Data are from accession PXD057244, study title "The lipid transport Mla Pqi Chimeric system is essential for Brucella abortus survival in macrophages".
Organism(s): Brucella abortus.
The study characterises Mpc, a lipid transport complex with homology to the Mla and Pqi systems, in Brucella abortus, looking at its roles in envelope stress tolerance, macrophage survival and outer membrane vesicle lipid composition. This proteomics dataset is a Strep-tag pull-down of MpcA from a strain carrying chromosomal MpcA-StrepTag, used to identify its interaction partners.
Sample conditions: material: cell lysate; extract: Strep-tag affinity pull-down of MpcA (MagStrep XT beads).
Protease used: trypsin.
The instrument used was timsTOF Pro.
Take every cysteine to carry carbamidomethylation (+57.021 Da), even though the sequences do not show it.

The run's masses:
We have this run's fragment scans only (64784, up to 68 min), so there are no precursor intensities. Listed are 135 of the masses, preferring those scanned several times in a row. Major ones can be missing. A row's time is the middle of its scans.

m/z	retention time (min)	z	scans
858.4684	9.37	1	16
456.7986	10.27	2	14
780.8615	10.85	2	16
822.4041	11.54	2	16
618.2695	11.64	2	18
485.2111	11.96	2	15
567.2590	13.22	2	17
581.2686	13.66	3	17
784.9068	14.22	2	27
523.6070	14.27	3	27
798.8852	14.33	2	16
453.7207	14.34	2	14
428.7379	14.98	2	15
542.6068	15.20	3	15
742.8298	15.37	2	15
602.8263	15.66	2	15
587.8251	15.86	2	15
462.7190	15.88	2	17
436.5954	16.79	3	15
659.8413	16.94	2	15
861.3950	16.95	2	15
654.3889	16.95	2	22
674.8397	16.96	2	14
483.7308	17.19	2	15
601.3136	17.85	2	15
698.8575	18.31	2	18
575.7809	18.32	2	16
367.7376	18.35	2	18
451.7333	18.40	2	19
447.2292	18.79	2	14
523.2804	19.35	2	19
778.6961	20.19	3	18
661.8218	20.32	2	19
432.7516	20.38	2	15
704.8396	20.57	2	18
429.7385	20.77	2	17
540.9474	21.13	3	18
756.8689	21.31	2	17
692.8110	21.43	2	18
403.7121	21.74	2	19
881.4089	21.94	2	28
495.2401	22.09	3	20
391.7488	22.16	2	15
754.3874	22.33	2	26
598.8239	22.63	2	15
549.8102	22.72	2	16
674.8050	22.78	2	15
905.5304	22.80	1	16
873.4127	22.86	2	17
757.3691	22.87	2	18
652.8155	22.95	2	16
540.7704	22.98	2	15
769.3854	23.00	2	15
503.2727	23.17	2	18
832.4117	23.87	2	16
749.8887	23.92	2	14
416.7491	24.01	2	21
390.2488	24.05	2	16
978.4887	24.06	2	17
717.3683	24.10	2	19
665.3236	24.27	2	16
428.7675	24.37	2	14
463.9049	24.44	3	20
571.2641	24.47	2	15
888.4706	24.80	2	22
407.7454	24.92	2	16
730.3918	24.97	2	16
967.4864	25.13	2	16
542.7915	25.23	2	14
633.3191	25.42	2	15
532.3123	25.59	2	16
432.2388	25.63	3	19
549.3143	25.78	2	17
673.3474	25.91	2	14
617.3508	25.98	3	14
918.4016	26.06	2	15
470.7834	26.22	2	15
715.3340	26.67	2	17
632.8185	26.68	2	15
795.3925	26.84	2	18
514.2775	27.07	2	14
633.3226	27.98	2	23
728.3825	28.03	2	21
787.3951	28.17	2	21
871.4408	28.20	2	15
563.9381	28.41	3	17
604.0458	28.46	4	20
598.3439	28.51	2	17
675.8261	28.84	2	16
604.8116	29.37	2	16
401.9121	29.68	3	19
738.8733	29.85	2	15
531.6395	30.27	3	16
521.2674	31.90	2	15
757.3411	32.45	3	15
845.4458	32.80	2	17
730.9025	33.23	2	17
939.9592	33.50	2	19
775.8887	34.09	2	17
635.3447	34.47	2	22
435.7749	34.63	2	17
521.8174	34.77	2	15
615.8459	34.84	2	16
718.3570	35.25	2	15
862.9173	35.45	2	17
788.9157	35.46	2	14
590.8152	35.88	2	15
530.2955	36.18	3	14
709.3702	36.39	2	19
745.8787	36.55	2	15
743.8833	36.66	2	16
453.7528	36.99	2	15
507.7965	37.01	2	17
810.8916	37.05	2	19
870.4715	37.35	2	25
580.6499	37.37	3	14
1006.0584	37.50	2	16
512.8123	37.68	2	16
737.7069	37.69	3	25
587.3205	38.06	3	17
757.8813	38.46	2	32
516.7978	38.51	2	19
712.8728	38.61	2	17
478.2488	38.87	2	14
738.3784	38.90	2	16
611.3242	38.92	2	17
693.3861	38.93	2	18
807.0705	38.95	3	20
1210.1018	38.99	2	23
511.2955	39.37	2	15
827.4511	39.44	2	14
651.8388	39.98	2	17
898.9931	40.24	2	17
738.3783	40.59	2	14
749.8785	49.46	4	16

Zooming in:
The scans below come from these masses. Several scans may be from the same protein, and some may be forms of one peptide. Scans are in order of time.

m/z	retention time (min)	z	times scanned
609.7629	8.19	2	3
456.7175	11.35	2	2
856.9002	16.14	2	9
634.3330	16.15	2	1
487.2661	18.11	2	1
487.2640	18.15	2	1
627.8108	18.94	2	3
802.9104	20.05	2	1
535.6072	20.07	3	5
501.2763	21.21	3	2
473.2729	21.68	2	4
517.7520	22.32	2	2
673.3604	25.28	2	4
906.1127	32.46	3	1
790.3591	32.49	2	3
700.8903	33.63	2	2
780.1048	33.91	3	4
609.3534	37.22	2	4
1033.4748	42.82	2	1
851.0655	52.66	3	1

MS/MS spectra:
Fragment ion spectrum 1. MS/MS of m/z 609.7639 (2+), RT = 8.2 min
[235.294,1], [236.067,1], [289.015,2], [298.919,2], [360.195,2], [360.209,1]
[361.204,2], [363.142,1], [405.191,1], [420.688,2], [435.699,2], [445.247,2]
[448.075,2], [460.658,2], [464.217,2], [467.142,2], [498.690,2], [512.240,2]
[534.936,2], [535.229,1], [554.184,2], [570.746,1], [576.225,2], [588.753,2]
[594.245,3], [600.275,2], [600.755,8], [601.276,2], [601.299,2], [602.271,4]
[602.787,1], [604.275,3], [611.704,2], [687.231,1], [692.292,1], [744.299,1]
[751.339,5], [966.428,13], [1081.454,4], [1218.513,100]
Call: HDSQFEDQGR - almost certain
Source protein: SPOR domain-containing protein (BruAb1_0890, Q57DM9)
Marked peaks: 360.195: y3; 600.755: precursor-H2O 2+; 604.275: y5; 744.299: b6; 751.339: y6; 966.428: y8; 1081.454: y9; 1218.513: precursor

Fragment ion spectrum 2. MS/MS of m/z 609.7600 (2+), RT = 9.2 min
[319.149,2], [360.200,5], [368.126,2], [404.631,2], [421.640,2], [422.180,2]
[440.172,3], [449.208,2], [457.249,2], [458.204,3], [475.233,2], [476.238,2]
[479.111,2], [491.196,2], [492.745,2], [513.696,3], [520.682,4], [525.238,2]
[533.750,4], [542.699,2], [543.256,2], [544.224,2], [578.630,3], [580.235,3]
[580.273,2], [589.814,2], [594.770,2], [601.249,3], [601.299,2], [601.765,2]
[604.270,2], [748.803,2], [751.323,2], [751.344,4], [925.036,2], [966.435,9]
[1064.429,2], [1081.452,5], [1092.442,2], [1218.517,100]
Same precursor as scan 1. Shared peaks include scan 1's y3, y5, y6, y8 and y9.
Call: HDSQFEDQGR - almost certain
Source protein: SPOR domain-containing protein (BruAb1_0890, Q57DM9)
Marked peaks: 360.200: y3; 458.204: y4-NH3; 475.233: y4; 513.696: b9-H2O 2+; 601.249: precursor-NH3 2+; 604.270: y5; 751.344: y6; 966.435: y8; 1064.429: y9-NH3; 1081.452: y9; 1218.517: precursor

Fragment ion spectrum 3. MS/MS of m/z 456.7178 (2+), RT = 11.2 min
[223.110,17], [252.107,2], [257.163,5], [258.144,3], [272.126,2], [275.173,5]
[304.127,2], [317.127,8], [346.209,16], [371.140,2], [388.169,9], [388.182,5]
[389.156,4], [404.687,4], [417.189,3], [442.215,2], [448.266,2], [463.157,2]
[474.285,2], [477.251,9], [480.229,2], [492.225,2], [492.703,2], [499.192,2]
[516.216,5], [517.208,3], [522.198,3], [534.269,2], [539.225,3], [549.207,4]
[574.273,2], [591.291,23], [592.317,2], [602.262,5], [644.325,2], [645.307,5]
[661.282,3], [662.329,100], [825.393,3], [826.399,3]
Call: SYANMAQK - almost certain
Source protein: SPOR domain-containing protein (BruAb1_0890, Q57DM9)
Marked peaks: 223.110: a2; 257.163: y2-H2O; 258.144: y2-NH3; 275.173: y2; 304.127: b3-H2O; 317.127: int ANM; 346.209: y3; 404.687: y7-NH3 2+; 477.251: y4; 549.207: b5-H2O; 591.291: y5; 645.307: y6-NH3; 662.329: y6; 825.393: y7

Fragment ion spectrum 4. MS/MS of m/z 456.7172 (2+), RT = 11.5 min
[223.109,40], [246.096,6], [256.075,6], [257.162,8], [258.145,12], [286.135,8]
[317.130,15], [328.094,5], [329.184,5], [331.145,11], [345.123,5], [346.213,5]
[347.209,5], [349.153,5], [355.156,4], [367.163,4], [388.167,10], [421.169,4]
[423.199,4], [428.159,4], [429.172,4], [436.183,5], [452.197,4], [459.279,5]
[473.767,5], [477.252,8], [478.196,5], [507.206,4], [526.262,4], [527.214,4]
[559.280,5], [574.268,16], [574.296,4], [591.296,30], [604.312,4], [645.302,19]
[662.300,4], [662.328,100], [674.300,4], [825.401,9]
The same precursor as scan 3 and at about the same time. The peaks in common include that scan's y3, y4, y5, y6 and y7.
Call: SYANMAQK - almost certain
Source protein: SPOR domain-containing protein (BruAb1_0890, Q57DM9)
Marked peaks: 223.109: a2; 257.162: y2-H2O; 258.145: y2-NH3; 317.130: int ANM; 329.184: y3-NH3; 331.145: int MAQ; 346.213: y3; 349.153: int YAN; 388.167: int ANMA; 436.183: b4; 477.252: y4; 574.268: y5-NH3; 591.296: y5; 645.302: y6-NH3; 662.328: y6; 825.401: y7

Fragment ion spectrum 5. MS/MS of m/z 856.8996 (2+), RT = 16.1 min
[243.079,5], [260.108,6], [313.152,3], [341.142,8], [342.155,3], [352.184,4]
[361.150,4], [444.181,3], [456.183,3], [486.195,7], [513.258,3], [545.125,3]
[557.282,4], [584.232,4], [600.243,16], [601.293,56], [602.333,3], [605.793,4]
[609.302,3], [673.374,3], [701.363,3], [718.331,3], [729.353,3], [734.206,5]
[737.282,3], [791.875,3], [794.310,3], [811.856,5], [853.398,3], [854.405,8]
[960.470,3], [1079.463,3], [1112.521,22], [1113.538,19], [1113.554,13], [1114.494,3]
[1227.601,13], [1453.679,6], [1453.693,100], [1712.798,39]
Call: MQPENPGGTTVPNQDK - highly likely
Source protein: SPOR domain-containing protein (BruAb1_0890, Q57DM9)
Marked peaks: 243.079: b2-NH3; 260.108: b2; 313.152: int PGGT; 486.195: b4; 557.282: y11 2+; 600.243: b5; 601.293: y5; 605.793: y12-NH3 2+; 718.331: y14-H2O 2+; 737.282: b7-NH3; 794.310: b8-NH3; 1112.521: b11; 1113.554: y11; 1227.601: y12; 1453.693: y14; 1712.798: precursor

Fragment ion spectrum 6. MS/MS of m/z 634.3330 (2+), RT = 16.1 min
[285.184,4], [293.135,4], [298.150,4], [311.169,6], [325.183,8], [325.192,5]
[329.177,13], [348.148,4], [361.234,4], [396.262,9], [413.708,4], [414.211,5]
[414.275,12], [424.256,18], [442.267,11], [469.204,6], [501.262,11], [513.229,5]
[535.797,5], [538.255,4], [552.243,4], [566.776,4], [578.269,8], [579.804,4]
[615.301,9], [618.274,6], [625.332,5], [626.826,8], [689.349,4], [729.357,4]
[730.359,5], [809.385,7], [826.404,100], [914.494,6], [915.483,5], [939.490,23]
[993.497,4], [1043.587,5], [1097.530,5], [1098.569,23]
Call: VAGTLPNNPEQK - almost certain
Source protein: SPOR domain-containing protein (BruAb1_0890, Q57DM9)
Marked peaks: 311.169: b4-H2O; 329.177: b4; 413.708: y7 2+; 424.256: b5-H2O; 442.267: b5; 469.204: int NPEQ; 501.262: y4; 552.243: int PNNPE; 615.301: y5; 625.332: precursor-H2O 2+; 729.357: y6; 809.385: y7-NH3; 826.404: y7; 939.490: y8; 993.497: b10

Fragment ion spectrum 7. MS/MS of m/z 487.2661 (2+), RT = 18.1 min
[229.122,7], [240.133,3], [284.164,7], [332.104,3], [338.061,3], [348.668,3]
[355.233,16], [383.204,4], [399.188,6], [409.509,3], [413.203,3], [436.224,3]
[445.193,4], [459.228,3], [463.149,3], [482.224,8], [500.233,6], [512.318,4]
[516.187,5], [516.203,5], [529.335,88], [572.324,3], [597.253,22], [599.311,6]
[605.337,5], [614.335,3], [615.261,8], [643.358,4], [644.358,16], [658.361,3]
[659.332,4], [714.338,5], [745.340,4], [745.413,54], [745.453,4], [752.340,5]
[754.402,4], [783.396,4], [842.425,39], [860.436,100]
Call: IDTDPSVVK - almost certain
Source protein: Molybdopterin adenylyltransferase (BruAb2_0726, Q577Q2)
Marked peaks: 229.122: b2; 399.188: int DPSV; 445.193: b4; 529.335: y5; 644.358: y6; 745.413: y7; 842.425: y8-H2O; 860.436: y8

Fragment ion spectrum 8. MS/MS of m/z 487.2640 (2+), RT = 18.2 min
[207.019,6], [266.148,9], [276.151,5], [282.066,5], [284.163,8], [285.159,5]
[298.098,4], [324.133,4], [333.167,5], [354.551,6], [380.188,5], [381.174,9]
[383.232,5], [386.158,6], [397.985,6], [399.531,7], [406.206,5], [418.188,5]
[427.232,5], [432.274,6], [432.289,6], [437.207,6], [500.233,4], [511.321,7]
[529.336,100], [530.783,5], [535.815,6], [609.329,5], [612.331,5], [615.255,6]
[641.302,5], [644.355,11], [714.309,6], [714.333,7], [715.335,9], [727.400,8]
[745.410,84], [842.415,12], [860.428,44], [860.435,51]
The same precursor as scan 7 and at about the same time. Recurring here: scan 7's y5, y6, y7 and y8.
Call: IDTDPSVVK - almost certain
Source protein: Molybdopterin adenylyltransferase (BruAb2_0726, Q577Q2)
Marked peaks: 266.148: int PSV-H2O; 284.163: int PSV; 383.232: int PSVV; 432.289: y4; 511.321: y5-H2O; 529.336: y5; 644.355: y6; 727.400: y7-H2O; 745.410: y7; 842.415: y8-H2O; 860.435: y8

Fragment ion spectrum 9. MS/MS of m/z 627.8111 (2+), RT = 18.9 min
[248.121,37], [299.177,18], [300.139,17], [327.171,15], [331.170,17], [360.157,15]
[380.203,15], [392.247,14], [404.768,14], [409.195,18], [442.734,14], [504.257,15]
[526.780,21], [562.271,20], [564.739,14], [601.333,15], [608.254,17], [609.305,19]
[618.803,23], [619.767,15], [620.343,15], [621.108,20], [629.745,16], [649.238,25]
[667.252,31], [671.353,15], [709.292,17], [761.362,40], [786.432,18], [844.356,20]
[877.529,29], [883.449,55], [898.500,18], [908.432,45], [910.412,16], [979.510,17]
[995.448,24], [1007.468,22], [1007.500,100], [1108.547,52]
Call: LKSAGGSCFVTQ - highly likely
Source protein: SPOR domain-containing protein (BruAb1_0890, Q57DM9)
Marked peaks: 504.257: b10 2+; 562.271: y11-H2O 2+; 601.333: b7; 618.803: precursor-H2O 2+; 761.362: b8; 908.432: b9; 979.510: a10; 1007.500: b10; 1108.547: b11

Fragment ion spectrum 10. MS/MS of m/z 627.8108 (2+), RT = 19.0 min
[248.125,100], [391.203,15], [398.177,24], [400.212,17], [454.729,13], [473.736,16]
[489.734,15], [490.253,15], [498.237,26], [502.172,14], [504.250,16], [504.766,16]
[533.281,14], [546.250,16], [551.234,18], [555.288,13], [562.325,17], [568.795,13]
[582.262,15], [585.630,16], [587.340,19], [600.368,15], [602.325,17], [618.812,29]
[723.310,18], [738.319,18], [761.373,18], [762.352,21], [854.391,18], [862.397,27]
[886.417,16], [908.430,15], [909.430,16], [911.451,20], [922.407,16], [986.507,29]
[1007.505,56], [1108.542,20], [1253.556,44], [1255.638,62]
The same precursor as scan 9 and at about the same time. The peaks in common include that scan's b8, b9, b10, b10 2+ and b11.
Call: LKSAGGSCFVTQ - highly likely
Source protein: SPOR domain-containing protein (BruAb1_0890, Q57DM9)
Marked peaks: 248.125: y2; 504.250: b10 2+; 618.812: precursor-H2O 2+; 723.310: y6-H2O; 761.373: b8; 908.430: b9; 909.430: b9 isotope; 1007.505: b10; 1108.542: b11

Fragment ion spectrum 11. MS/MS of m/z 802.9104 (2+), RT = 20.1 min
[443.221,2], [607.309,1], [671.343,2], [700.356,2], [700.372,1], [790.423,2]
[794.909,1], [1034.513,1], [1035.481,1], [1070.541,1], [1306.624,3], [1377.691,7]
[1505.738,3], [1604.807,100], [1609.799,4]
Call: VQAGSKEDALALCSR - almost certain
Source protein: SPOR domain-containing protein (BruAb1_0890, Q57DM9)
Marked peaks: 443.221: b5; 700.356: b7; 790.423: y7; 1034.513: y9; 1070.541: b11; 1306.624: y12; 1377.691: y13; 1505.738: y14; 1604.807: precursor

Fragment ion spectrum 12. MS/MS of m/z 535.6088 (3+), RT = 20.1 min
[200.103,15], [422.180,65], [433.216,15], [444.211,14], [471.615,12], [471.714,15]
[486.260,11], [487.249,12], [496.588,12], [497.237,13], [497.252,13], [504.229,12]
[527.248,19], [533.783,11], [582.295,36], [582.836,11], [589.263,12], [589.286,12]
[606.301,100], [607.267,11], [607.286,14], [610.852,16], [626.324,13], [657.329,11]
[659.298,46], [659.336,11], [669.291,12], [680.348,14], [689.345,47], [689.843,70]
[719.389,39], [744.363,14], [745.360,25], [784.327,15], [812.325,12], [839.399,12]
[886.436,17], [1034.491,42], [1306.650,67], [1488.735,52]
Call: VQAGSKEDALALCSR - highly likely
Source protein: SPOR domain-containing protein (BruAb1_0890, Q57DM9)
Marked peaks: 200.103: int QA; 422.180: y3; 444.211: int KEDA; 589.286: y5-NH3; 606.301: y5; 680.348: y13-H2O 2+; 689.345: y13 2+; 689.843: y13 2+ isotope; 719.389: y6; 744.363: y14-H2O 2+; 886.436: b9; 1034.491: y9; 1306.650: y12; 1488.735: y14-NH3

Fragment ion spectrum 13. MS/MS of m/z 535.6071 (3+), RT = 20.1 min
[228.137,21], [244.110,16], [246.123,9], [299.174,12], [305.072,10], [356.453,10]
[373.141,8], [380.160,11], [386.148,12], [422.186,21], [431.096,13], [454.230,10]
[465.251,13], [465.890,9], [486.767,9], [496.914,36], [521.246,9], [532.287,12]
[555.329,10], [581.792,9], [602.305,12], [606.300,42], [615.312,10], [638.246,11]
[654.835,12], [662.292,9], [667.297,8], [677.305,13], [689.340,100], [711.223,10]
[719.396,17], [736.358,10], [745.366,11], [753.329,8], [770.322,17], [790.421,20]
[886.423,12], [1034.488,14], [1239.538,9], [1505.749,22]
The same precursor as scan 12 and at about the same time. Recurring here: that scan's b9, y3, y5, y6, y9 and y13 2+.
Call: VQAGSKEDALALCSR - almost certain
Source protein: SPOR domain-containing protein (BruAb1_0890, Q57DM9)
Marked peaks: 228.137: b2; 299.174: b3; 422.186: y3; 581.792: y10 2+; 606.300: y5; 689.340: y13 2+; 719.396: y6; 790.421: y7; 886.423: b9; 1034.488: y9; 1505.749: y14

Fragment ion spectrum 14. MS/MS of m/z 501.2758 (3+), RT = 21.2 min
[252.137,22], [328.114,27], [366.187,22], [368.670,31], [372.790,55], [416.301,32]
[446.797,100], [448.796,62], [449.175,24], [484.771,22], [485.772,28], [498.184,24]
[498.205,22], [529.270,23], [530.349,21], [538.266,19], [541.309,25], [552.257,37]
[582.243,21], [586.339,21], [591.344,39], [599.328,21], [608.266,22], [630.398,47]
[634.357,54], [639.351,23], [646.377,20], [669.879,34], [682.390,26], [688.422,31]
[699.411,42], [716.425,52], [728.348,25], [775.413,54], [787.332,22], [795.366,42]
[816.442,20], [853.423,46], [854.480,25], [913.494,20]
Call: YASVIGGHSVDIKR - almost certain
Source protein: SPOR domain-containing protein (BruAb1_0890, Q57DM9)
Marked peaks: 416.301: y3; 484.771: y9 2+; 541.309: y10 2+; 630.398: y5; 634.357: y12 2+; 669.879: y13 2+; 699.411: y6-H2O; 854.480: y7

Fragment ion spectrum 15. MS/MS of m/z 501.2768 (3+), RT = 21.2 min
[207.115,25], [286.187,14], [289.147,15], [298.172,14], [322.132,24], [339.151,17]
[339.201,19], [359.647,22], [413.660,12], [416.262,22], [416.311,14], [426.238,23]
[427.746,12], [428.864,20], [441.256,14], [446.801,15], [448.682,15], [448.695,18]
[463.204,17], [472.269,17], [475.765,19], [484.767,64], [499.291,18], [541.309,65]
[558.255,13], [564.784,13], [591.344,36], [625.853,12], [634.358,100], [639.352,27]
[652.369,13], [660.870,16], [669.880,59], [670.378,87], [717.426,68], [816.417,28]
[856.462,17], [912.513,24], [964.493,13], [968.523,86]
Same precursor as scan 14 and at about the same time. Shared peaks include that scan's y9 2+, y10 2+, y12 2+ and y13 2+.
Call: YASVIGGHSVDIKR - highly likely
Source protein: SPOR domain-containing protein (BruAb1_0890, Q57DM9)
Marked peaks: 207.115: a2; 286.187: y2-NH3; 427.746: y7 2+; 475.765: y9-H2O 2+; 484.767: y9 2+; 541.309: y10 2+; 634.358: y12 2+; 660.870: y13-H2O 2+; 669.880: y13 2+; 670.378: y13 2+ isotope; 717.426: y6; 968.523: y9

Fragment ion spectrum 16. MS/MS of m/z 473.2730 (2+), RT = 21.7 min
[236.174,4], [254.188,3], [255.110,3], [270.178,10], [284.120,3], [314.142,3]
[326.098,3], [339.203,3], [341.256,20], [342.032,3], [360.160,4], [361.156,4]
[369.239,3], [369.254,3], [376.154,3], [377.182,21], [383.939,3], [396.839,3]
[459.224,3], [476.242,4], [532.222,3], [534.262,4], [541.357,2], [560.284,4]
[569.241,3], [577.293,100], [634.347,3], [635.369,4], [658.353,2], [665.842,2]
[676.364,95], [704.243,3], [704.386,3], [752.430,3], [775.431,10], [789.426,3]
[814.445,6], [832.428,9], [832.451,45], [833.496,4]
Call: IGVVTVSDR - almost certain
Source protein: Molybdopterin adenylyltransferase (BruAb2_0726, Q577Q2)
Marked peaks: 270.178: b3; 341.256: a4; 369.254: b4; 377.182: y3; 459.224: y4-NH3; 476.242: y4; 577.293: y5; 658.353: y6-H2O; 676.364: y6; 775.431: y7; 814.445: y8-H2O; 832.451: y8

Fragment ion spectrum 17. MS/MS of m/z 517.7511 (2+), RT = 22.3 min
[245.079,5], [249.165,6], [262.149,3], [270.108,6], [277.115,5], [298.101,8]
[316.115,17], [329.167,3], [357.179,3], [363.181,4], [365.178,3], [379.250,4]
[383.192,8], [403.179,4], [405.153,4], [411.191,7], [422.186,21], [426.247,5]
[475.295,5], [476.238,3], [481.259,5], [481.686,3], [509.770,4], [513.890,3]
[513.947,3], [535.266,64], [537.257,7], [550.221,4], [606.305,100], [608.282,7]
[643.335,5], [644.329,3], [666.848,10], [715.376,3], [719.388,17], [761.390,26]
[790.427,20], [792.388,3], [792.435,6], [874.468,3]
Compared with scan 13, this peptide measures about 570.31 Da lighter. Shared peaks include that scan's y3, y5, y6 and y7. Shifted by that mass: scan 13's b9 to 316.115 (b3 here).
Call: EDALALCSR - almost certain
Source protein: SPOR domain-containing protein (BruAb1_0890, Q57DM9)
Marked peaks: 245.079: b2; 262.149: y2; 298.101: b3-H2O; 316.115: b3; 405.153: y3-NH3; 411.191: b4-H2O; 422.186: y3; 535.266: y4; 606.305: y5; 719.388: y6; 790.427: y7

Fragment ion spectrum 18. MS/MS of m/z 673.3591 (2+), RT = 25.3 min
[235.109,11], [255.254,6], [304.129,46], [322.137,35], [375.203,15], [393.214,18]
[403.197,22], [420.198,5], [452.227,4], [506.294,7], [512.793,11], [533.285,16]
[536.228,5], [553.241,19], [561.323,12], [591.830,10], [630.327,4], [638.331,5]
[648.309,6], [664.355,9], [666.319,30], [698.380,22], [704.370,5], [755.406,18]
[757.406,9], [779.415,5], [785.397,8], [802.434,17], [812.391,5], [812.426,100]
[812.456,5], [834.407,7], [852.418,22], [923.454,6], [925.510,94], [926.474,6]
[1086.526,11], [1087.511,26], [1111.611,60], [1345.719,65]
Relative to scan 15, the neutral mass is about 156.10 Da lighter. Shifted by that mass, divided by the ion's charge: scan 15's y6 to 561.323 (y5 here), y9 to 812.426 (y8 here), y13 2+ to 591.830 (y12 2+ here).
Call: YASVIGGHSVDIK - almost certain
Source protein: SPOR domain-containing protein (BruAb1_0890, Q57DM9)
Marked peaks: 235.109: b2; 304.129: b3-H2O; 322.137: b3; 403.197: b4-H2O; 512.793: y10 2+; 561.323: y5; 591.830: y12 2+; 630.327: b7-H2O; 664.355: precursor-H2O 2+; 698.380: y6; 755.406: y7; 785.397: b8; 812.426: y8; 925.510: y9; 1086.526: b11; 1111.611: y11; 1345.719: precursor

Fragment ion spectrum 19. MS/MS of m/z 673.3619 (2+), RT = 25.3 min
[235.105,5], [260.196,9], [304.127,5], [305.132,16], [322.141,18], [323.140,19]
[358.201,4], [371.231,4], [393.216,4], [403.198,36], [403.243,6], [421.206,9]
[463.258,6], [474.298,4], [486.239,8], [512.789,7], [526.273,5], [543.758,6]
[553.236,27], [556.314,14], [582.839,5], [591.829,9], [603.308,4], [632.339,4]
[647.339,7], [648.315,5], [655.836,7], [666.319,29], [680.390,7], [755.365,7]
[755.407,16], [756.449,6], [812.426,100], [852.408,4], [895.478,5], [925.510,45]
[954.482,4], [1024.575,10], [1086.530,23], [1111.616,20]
Same precursor as scan 18 and at about the same time. Recurring here: that scan's b3, b11, y7, y8, y9, y10 2+, y11 and y12 2+.
Call: YASVIGGHSVDIK - almost certain
Source protein: SPOR domain-containing protein (BruAb1_0890, Q57DM9)
Marked peaks: 235.105: b2; 260.196: y2; 304.127: b3-H2O; 322.141: b3; 358.201: y3-NH3; 371.231: int ASVI; 393.216: a4; 403.198: b4-H2O; 421.206: b4; 463.258: y9 2+; 474.298: y4; 512.789: y10 2+; 543.758: b11 2+; 556.314: y11 2+; 591.829: y12 2+; 755.407: y7; 812.426: y8; 925.510: y9; 1024.575: y10; 1086.530: b11; 1111.616: y11

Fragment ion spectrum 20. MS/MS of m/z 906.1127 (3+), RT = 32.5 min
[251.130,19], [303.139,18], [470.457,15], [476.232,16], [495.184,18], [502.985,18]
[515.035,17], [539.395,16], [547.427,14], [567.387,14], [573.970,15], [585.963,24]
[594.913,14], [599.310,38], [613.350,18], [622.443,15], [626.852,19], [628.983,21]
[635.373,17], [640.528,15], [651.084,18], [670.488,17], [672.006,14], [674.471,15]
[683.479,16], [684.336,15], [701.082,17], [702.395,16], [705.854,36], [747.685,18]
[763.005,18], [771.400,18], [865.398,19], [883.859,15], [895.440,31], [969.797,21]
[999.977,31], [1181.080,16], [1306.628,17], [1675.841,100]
Call: DEIGALAAGNEPPAPQAQQSATPETPR - about even
Source protein: SPOR domain-containing protein (BruAb1_0890, Q57DM9), if the peptide is right
Marked peaks: 705.854: y13 2+; 771.400: y7; 1306.628: b14; 1675.841: y16

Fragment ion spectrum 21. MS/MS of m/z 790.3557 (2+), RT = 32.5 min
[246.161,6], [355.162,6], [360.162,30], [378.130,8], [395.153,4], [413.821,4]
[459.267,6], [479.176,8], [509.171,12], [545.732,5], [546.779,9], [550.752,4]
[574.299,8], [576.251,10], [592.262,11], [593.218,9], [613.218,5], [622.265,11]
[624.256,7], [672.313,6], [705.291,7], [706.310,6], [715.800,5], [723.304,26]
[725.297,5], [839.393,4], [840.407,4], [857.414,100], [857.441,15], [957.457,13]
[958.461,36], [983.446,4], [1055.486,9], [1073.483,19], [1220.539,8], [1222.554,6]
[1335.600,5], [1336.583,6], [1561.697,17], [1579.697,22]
Call: IMDFDTPADDNVAR - almost certain
Source protein: SPOR domain-containing protein (BruAb1_0890, Q57DM9)
Marked peaks: 246.161: y2; 360.162: b3; 378.130: int DFD; 459.267: y4; 479.176: int DFDT; 509.171: int MDFD; 574.299: y5; 622.265: b5; 705.291: b6-H2O; 723.304: b6; 725.297: y13-NH3 2+; 839.393: y8-H2O; 857.414: y8; 958.461: y9; 1055.486: y10-H2O; 1073.483: y10; 1220.539: y11; 1335.600: y12

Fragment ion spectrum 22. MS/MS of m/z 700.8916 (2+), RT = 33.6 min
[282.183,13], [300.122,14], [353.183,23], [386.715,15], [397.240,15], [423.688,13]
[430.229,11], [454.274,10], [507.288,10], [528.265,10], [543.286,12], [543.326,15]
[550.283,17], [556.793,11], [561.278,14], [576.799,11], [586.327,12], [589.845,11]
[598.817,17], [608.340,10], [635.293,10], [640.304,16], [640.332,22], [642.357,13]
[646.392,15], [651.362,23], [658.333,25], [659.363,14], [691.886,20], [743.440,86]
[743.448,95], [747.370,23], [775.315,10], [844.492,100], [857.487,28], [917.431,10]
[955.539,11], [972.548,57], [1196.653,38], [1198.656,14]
Call: VSLEQTPTAVLSR - highly likely
Source protein: Molybdopterin adenylyltransferase (BruAb2_0726, Q577Q2)
Marked peaks: 282.183: b3-H2O; 640.332: b6-H2O; 642.357: y12-H2O 2+; 646.392: y6; 651.362: y12 2+; 658.333: b6; 691.886: precursor-H2O 2+; 743.440: y7; 844.492: y8; 955.539: y9-NH3; 972.548: y9; 1196.653: y11-H2O

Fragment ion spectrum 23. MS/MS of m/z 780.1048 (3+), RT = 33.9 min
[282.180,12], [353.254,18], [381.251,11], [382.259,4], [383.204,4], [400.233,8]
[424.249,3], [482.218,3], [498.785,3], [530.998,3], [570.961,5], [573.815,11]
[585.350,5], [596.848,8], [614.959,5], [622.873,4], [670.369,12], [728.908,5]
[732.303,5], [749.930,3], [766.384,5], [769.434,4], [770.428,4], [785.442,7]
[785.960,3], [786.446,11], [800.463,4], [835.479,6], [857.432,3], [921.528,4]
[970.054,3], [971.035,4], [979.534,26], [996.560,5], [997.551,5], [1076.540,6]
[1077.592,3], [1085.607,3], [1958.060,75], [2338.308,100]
Call: APIVPSRPAEQPVNIVGNVPQR - highly likely
Source protein: SPOR domain-containing protein (BruAb1_0890, Q57DM9)
Marked peaks: 282.180: b3; 353.254: a4; 381.251: b4; 383.204: y3-NH3; 400.233: y3; 498.785: y9 2+; 573.815: b11 2+; 596.848: y11 2+; 670.369: y6; 728.908: b14 2+; 769.434: y7; 785.442: b15 2+; 970.054: b19 2+; 971.035: y18-NH3 2+; 979.534: y18 2+; 996.560: y9; 1085.607: y20 2+; 1958.060: y18; 2338.308: precursor

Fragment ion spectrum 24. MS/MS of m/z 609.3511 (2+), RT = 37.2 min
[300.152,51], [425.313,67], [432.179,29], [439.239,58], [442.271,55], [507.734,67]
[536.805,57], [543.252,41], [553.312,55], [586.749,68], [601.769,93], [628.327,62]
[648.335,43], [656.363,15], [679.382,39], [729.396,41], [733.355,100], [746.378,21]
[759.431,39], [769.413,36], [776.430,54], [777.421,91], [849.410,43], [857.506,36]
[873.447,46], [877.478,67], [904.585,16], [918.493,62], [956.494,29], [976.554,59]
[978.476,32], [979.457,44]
Call: GAIVTPYEIVR - highly likely
Source protein: Molybdopterin adenylyltransferase (BruAb2_0726, Q577Q2)
Marked peaks: 439.239: y7 2+; 442.271: b5; 536.805: y9-NH3 2+; 679.382: y5; 776.430: y6; 877.478: y7; 976.554: y8

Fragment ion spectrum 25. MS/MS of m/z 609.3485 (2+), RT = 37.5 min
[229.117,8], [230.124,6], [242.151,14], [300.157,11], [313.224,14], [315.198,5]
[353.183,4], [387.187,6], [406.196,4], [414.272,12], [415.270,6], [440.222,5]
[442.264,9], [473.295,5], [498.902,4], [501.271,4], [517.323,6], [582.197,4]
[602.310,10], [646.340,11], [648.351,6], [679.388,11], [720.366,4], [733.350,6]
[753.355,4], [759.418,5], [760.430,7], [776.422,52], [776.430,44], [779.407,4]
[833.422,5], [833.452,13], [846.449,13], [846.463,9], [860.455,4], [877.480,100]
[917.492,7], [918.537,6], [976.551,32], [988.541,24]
The same precursor as scan 24 and at about the same time. Shared peaks include that scan's b5, y5, y6, y7 and y8.
Call: GAIVTPYEIVR - highly likely
Source protein: Molybdopterin adenylyltransferase (BruAb2_0726, Q577Q2)
Marked peaks: 242.151: b3; 406.196: int YEI; 414.272: a5; 442.264: b5; 679.388: y5; 759.418: y6-NH3; 776.430: y6; 860.455: y7-NH3; 877.480: y7; 976.551: y8
Looks chimeric with: DIAASLGLAEEK, charge 2, m/z 608.82; its peaks: 229.117: b2; 300.157: b3; 646.340: y6; 846.463: y8; 917.492: y9; 988.541: y10

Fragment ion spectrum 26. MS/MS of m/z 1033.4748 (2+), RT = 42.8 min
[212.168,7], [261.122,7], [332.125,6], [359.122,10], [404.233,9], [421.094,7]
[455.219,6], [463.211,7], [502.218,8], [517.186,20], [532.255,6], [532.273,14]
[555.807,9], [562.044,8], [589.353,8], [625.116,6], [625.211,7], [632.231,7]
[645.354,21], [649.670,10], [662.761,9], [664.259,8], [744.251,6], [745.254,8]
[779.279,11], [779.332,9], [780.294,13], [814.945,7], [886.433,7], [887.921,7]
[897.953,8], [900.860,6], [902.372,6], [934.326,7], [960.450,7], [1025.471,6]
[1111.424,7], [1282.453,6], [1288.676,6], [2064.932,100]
Call: FDSAQDDPSFDPVLDLER - about even
Source protein: SPOR domain-containing protein (BruAb1_0890, Q57DM9), if the peptide is right
Marked peaks: 332.125: b3-H2O; 532.273: y4; 645.354: y5; 664.259: b6; 779.279: b7

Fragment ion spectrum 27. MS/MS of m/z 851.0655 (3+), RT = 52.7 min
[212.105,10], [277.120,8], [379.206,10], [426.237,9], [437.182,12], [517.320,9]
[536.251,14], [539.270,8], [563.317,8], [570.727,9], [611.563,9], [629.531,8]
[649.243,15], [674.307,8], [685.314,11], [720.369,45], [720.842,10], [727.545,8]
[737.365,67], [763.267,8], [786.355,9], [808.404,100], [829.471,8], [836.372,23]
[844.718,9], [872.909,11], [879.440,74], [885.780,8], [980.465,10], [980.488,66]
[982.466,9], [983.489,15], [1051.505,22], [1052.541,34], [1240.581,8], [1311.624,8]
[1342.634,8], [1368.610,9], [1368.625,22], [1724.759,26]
Call: not identified

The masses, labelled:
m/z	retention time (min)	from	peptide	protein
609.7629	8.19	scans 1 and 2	HDSQFEDQGR	SPOR domain-containing protein (Q57DM9)
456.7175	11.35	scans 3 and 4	SYANMAQK	SPOR domain-containing protein (Q57DM9)
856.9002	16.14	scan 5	MQPENPGGTTVPNQDK	SPOR domain-containing protein (Q57DM9)
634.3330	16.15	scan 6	VAGTLPNNPEQK	SPOR domain-containing protein (Q57DM9)
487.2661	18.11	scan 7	IDTDPSVVK	Molybdopterin adenylyltransferase (Q577Q2)
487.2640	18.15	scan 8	IDTDPSVVK	Molybdopterin adenylyltransferase (Q577Q2)
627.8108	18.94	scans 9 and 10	LKSAGGSCFVTQ	SPOR domain-containing protein (Q57DM9)
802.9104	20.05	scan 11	VQAGSKEDALALCSR	SPOR domain-containing protein (Q57DM9)
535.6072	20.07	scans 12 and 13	VQAGSKEDALALCSR	SPOR domain-containing protein (Q57DM9)
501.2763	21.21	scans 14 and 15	YASVIGGHSVDIKR	SPOR domain-containing protein (Q57DM9)
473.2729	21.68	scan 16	IGVVTVSDR	Molybdopterin adenylyltransferase (Q577Q2)
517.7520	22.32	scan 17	EDALALCSR	SPOR domain-containing protein (Q57DM9)
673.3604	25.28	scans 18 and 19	YASVIGGHSVDIK	SPOR domain-containing protein (Q57DM9)
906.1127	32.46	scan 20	DEIGALAAGNEPPAPQAQQSATPETPR (uncertain)	SPOR domain-containing protein (Q57DM9), if the peptide is right
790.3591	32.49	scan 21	IMDFDTPADDNVAR	SPOR domain-containing protein (Q57DM9)
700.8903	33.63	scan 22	VSLEQTPTAVLSR	Molybdopterin adenylyltransferase (Q577Q2)
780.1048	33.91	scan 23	APIVPSRPAEQPVNIVGNVPQR	SPOR domain-containing protein (Q57DM9)
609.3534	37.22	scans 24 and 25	GAIVTPYEIVR	Molybdopterin adenylyltransferase (Q577Q2)
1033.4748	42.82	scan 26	FDSAQDDPSFDPVLDLER (uncertain)	SPOR domain-containing protein (Q57DM9), if the peptide is right
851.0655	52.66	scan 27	unknown	-

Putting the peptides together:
- Scans 1, 2, 3, 4, 5, 6, 9, 10, 11, 12, 13, 14, 15, 17, 18, 19, 21 and 23: 11 peptides of SPOR domain-containing protein (BruAb1_0890, Q57DM9). These scans cover residues 28-41, 46-55, 721-736, 742-753, 874-895, 929-950 and 964-990 of its 990 residues. Scans 20 and 26 may belong here too.
- Scans 7, 8, 16, 22, 24 and 25: 4 peptides of Molybdopterin adenylyltransferase (BruAb2_0726, Q577Q2). These scans cover residues 3-11, 31-41, 103-115 and 159-167 of its 172 residues.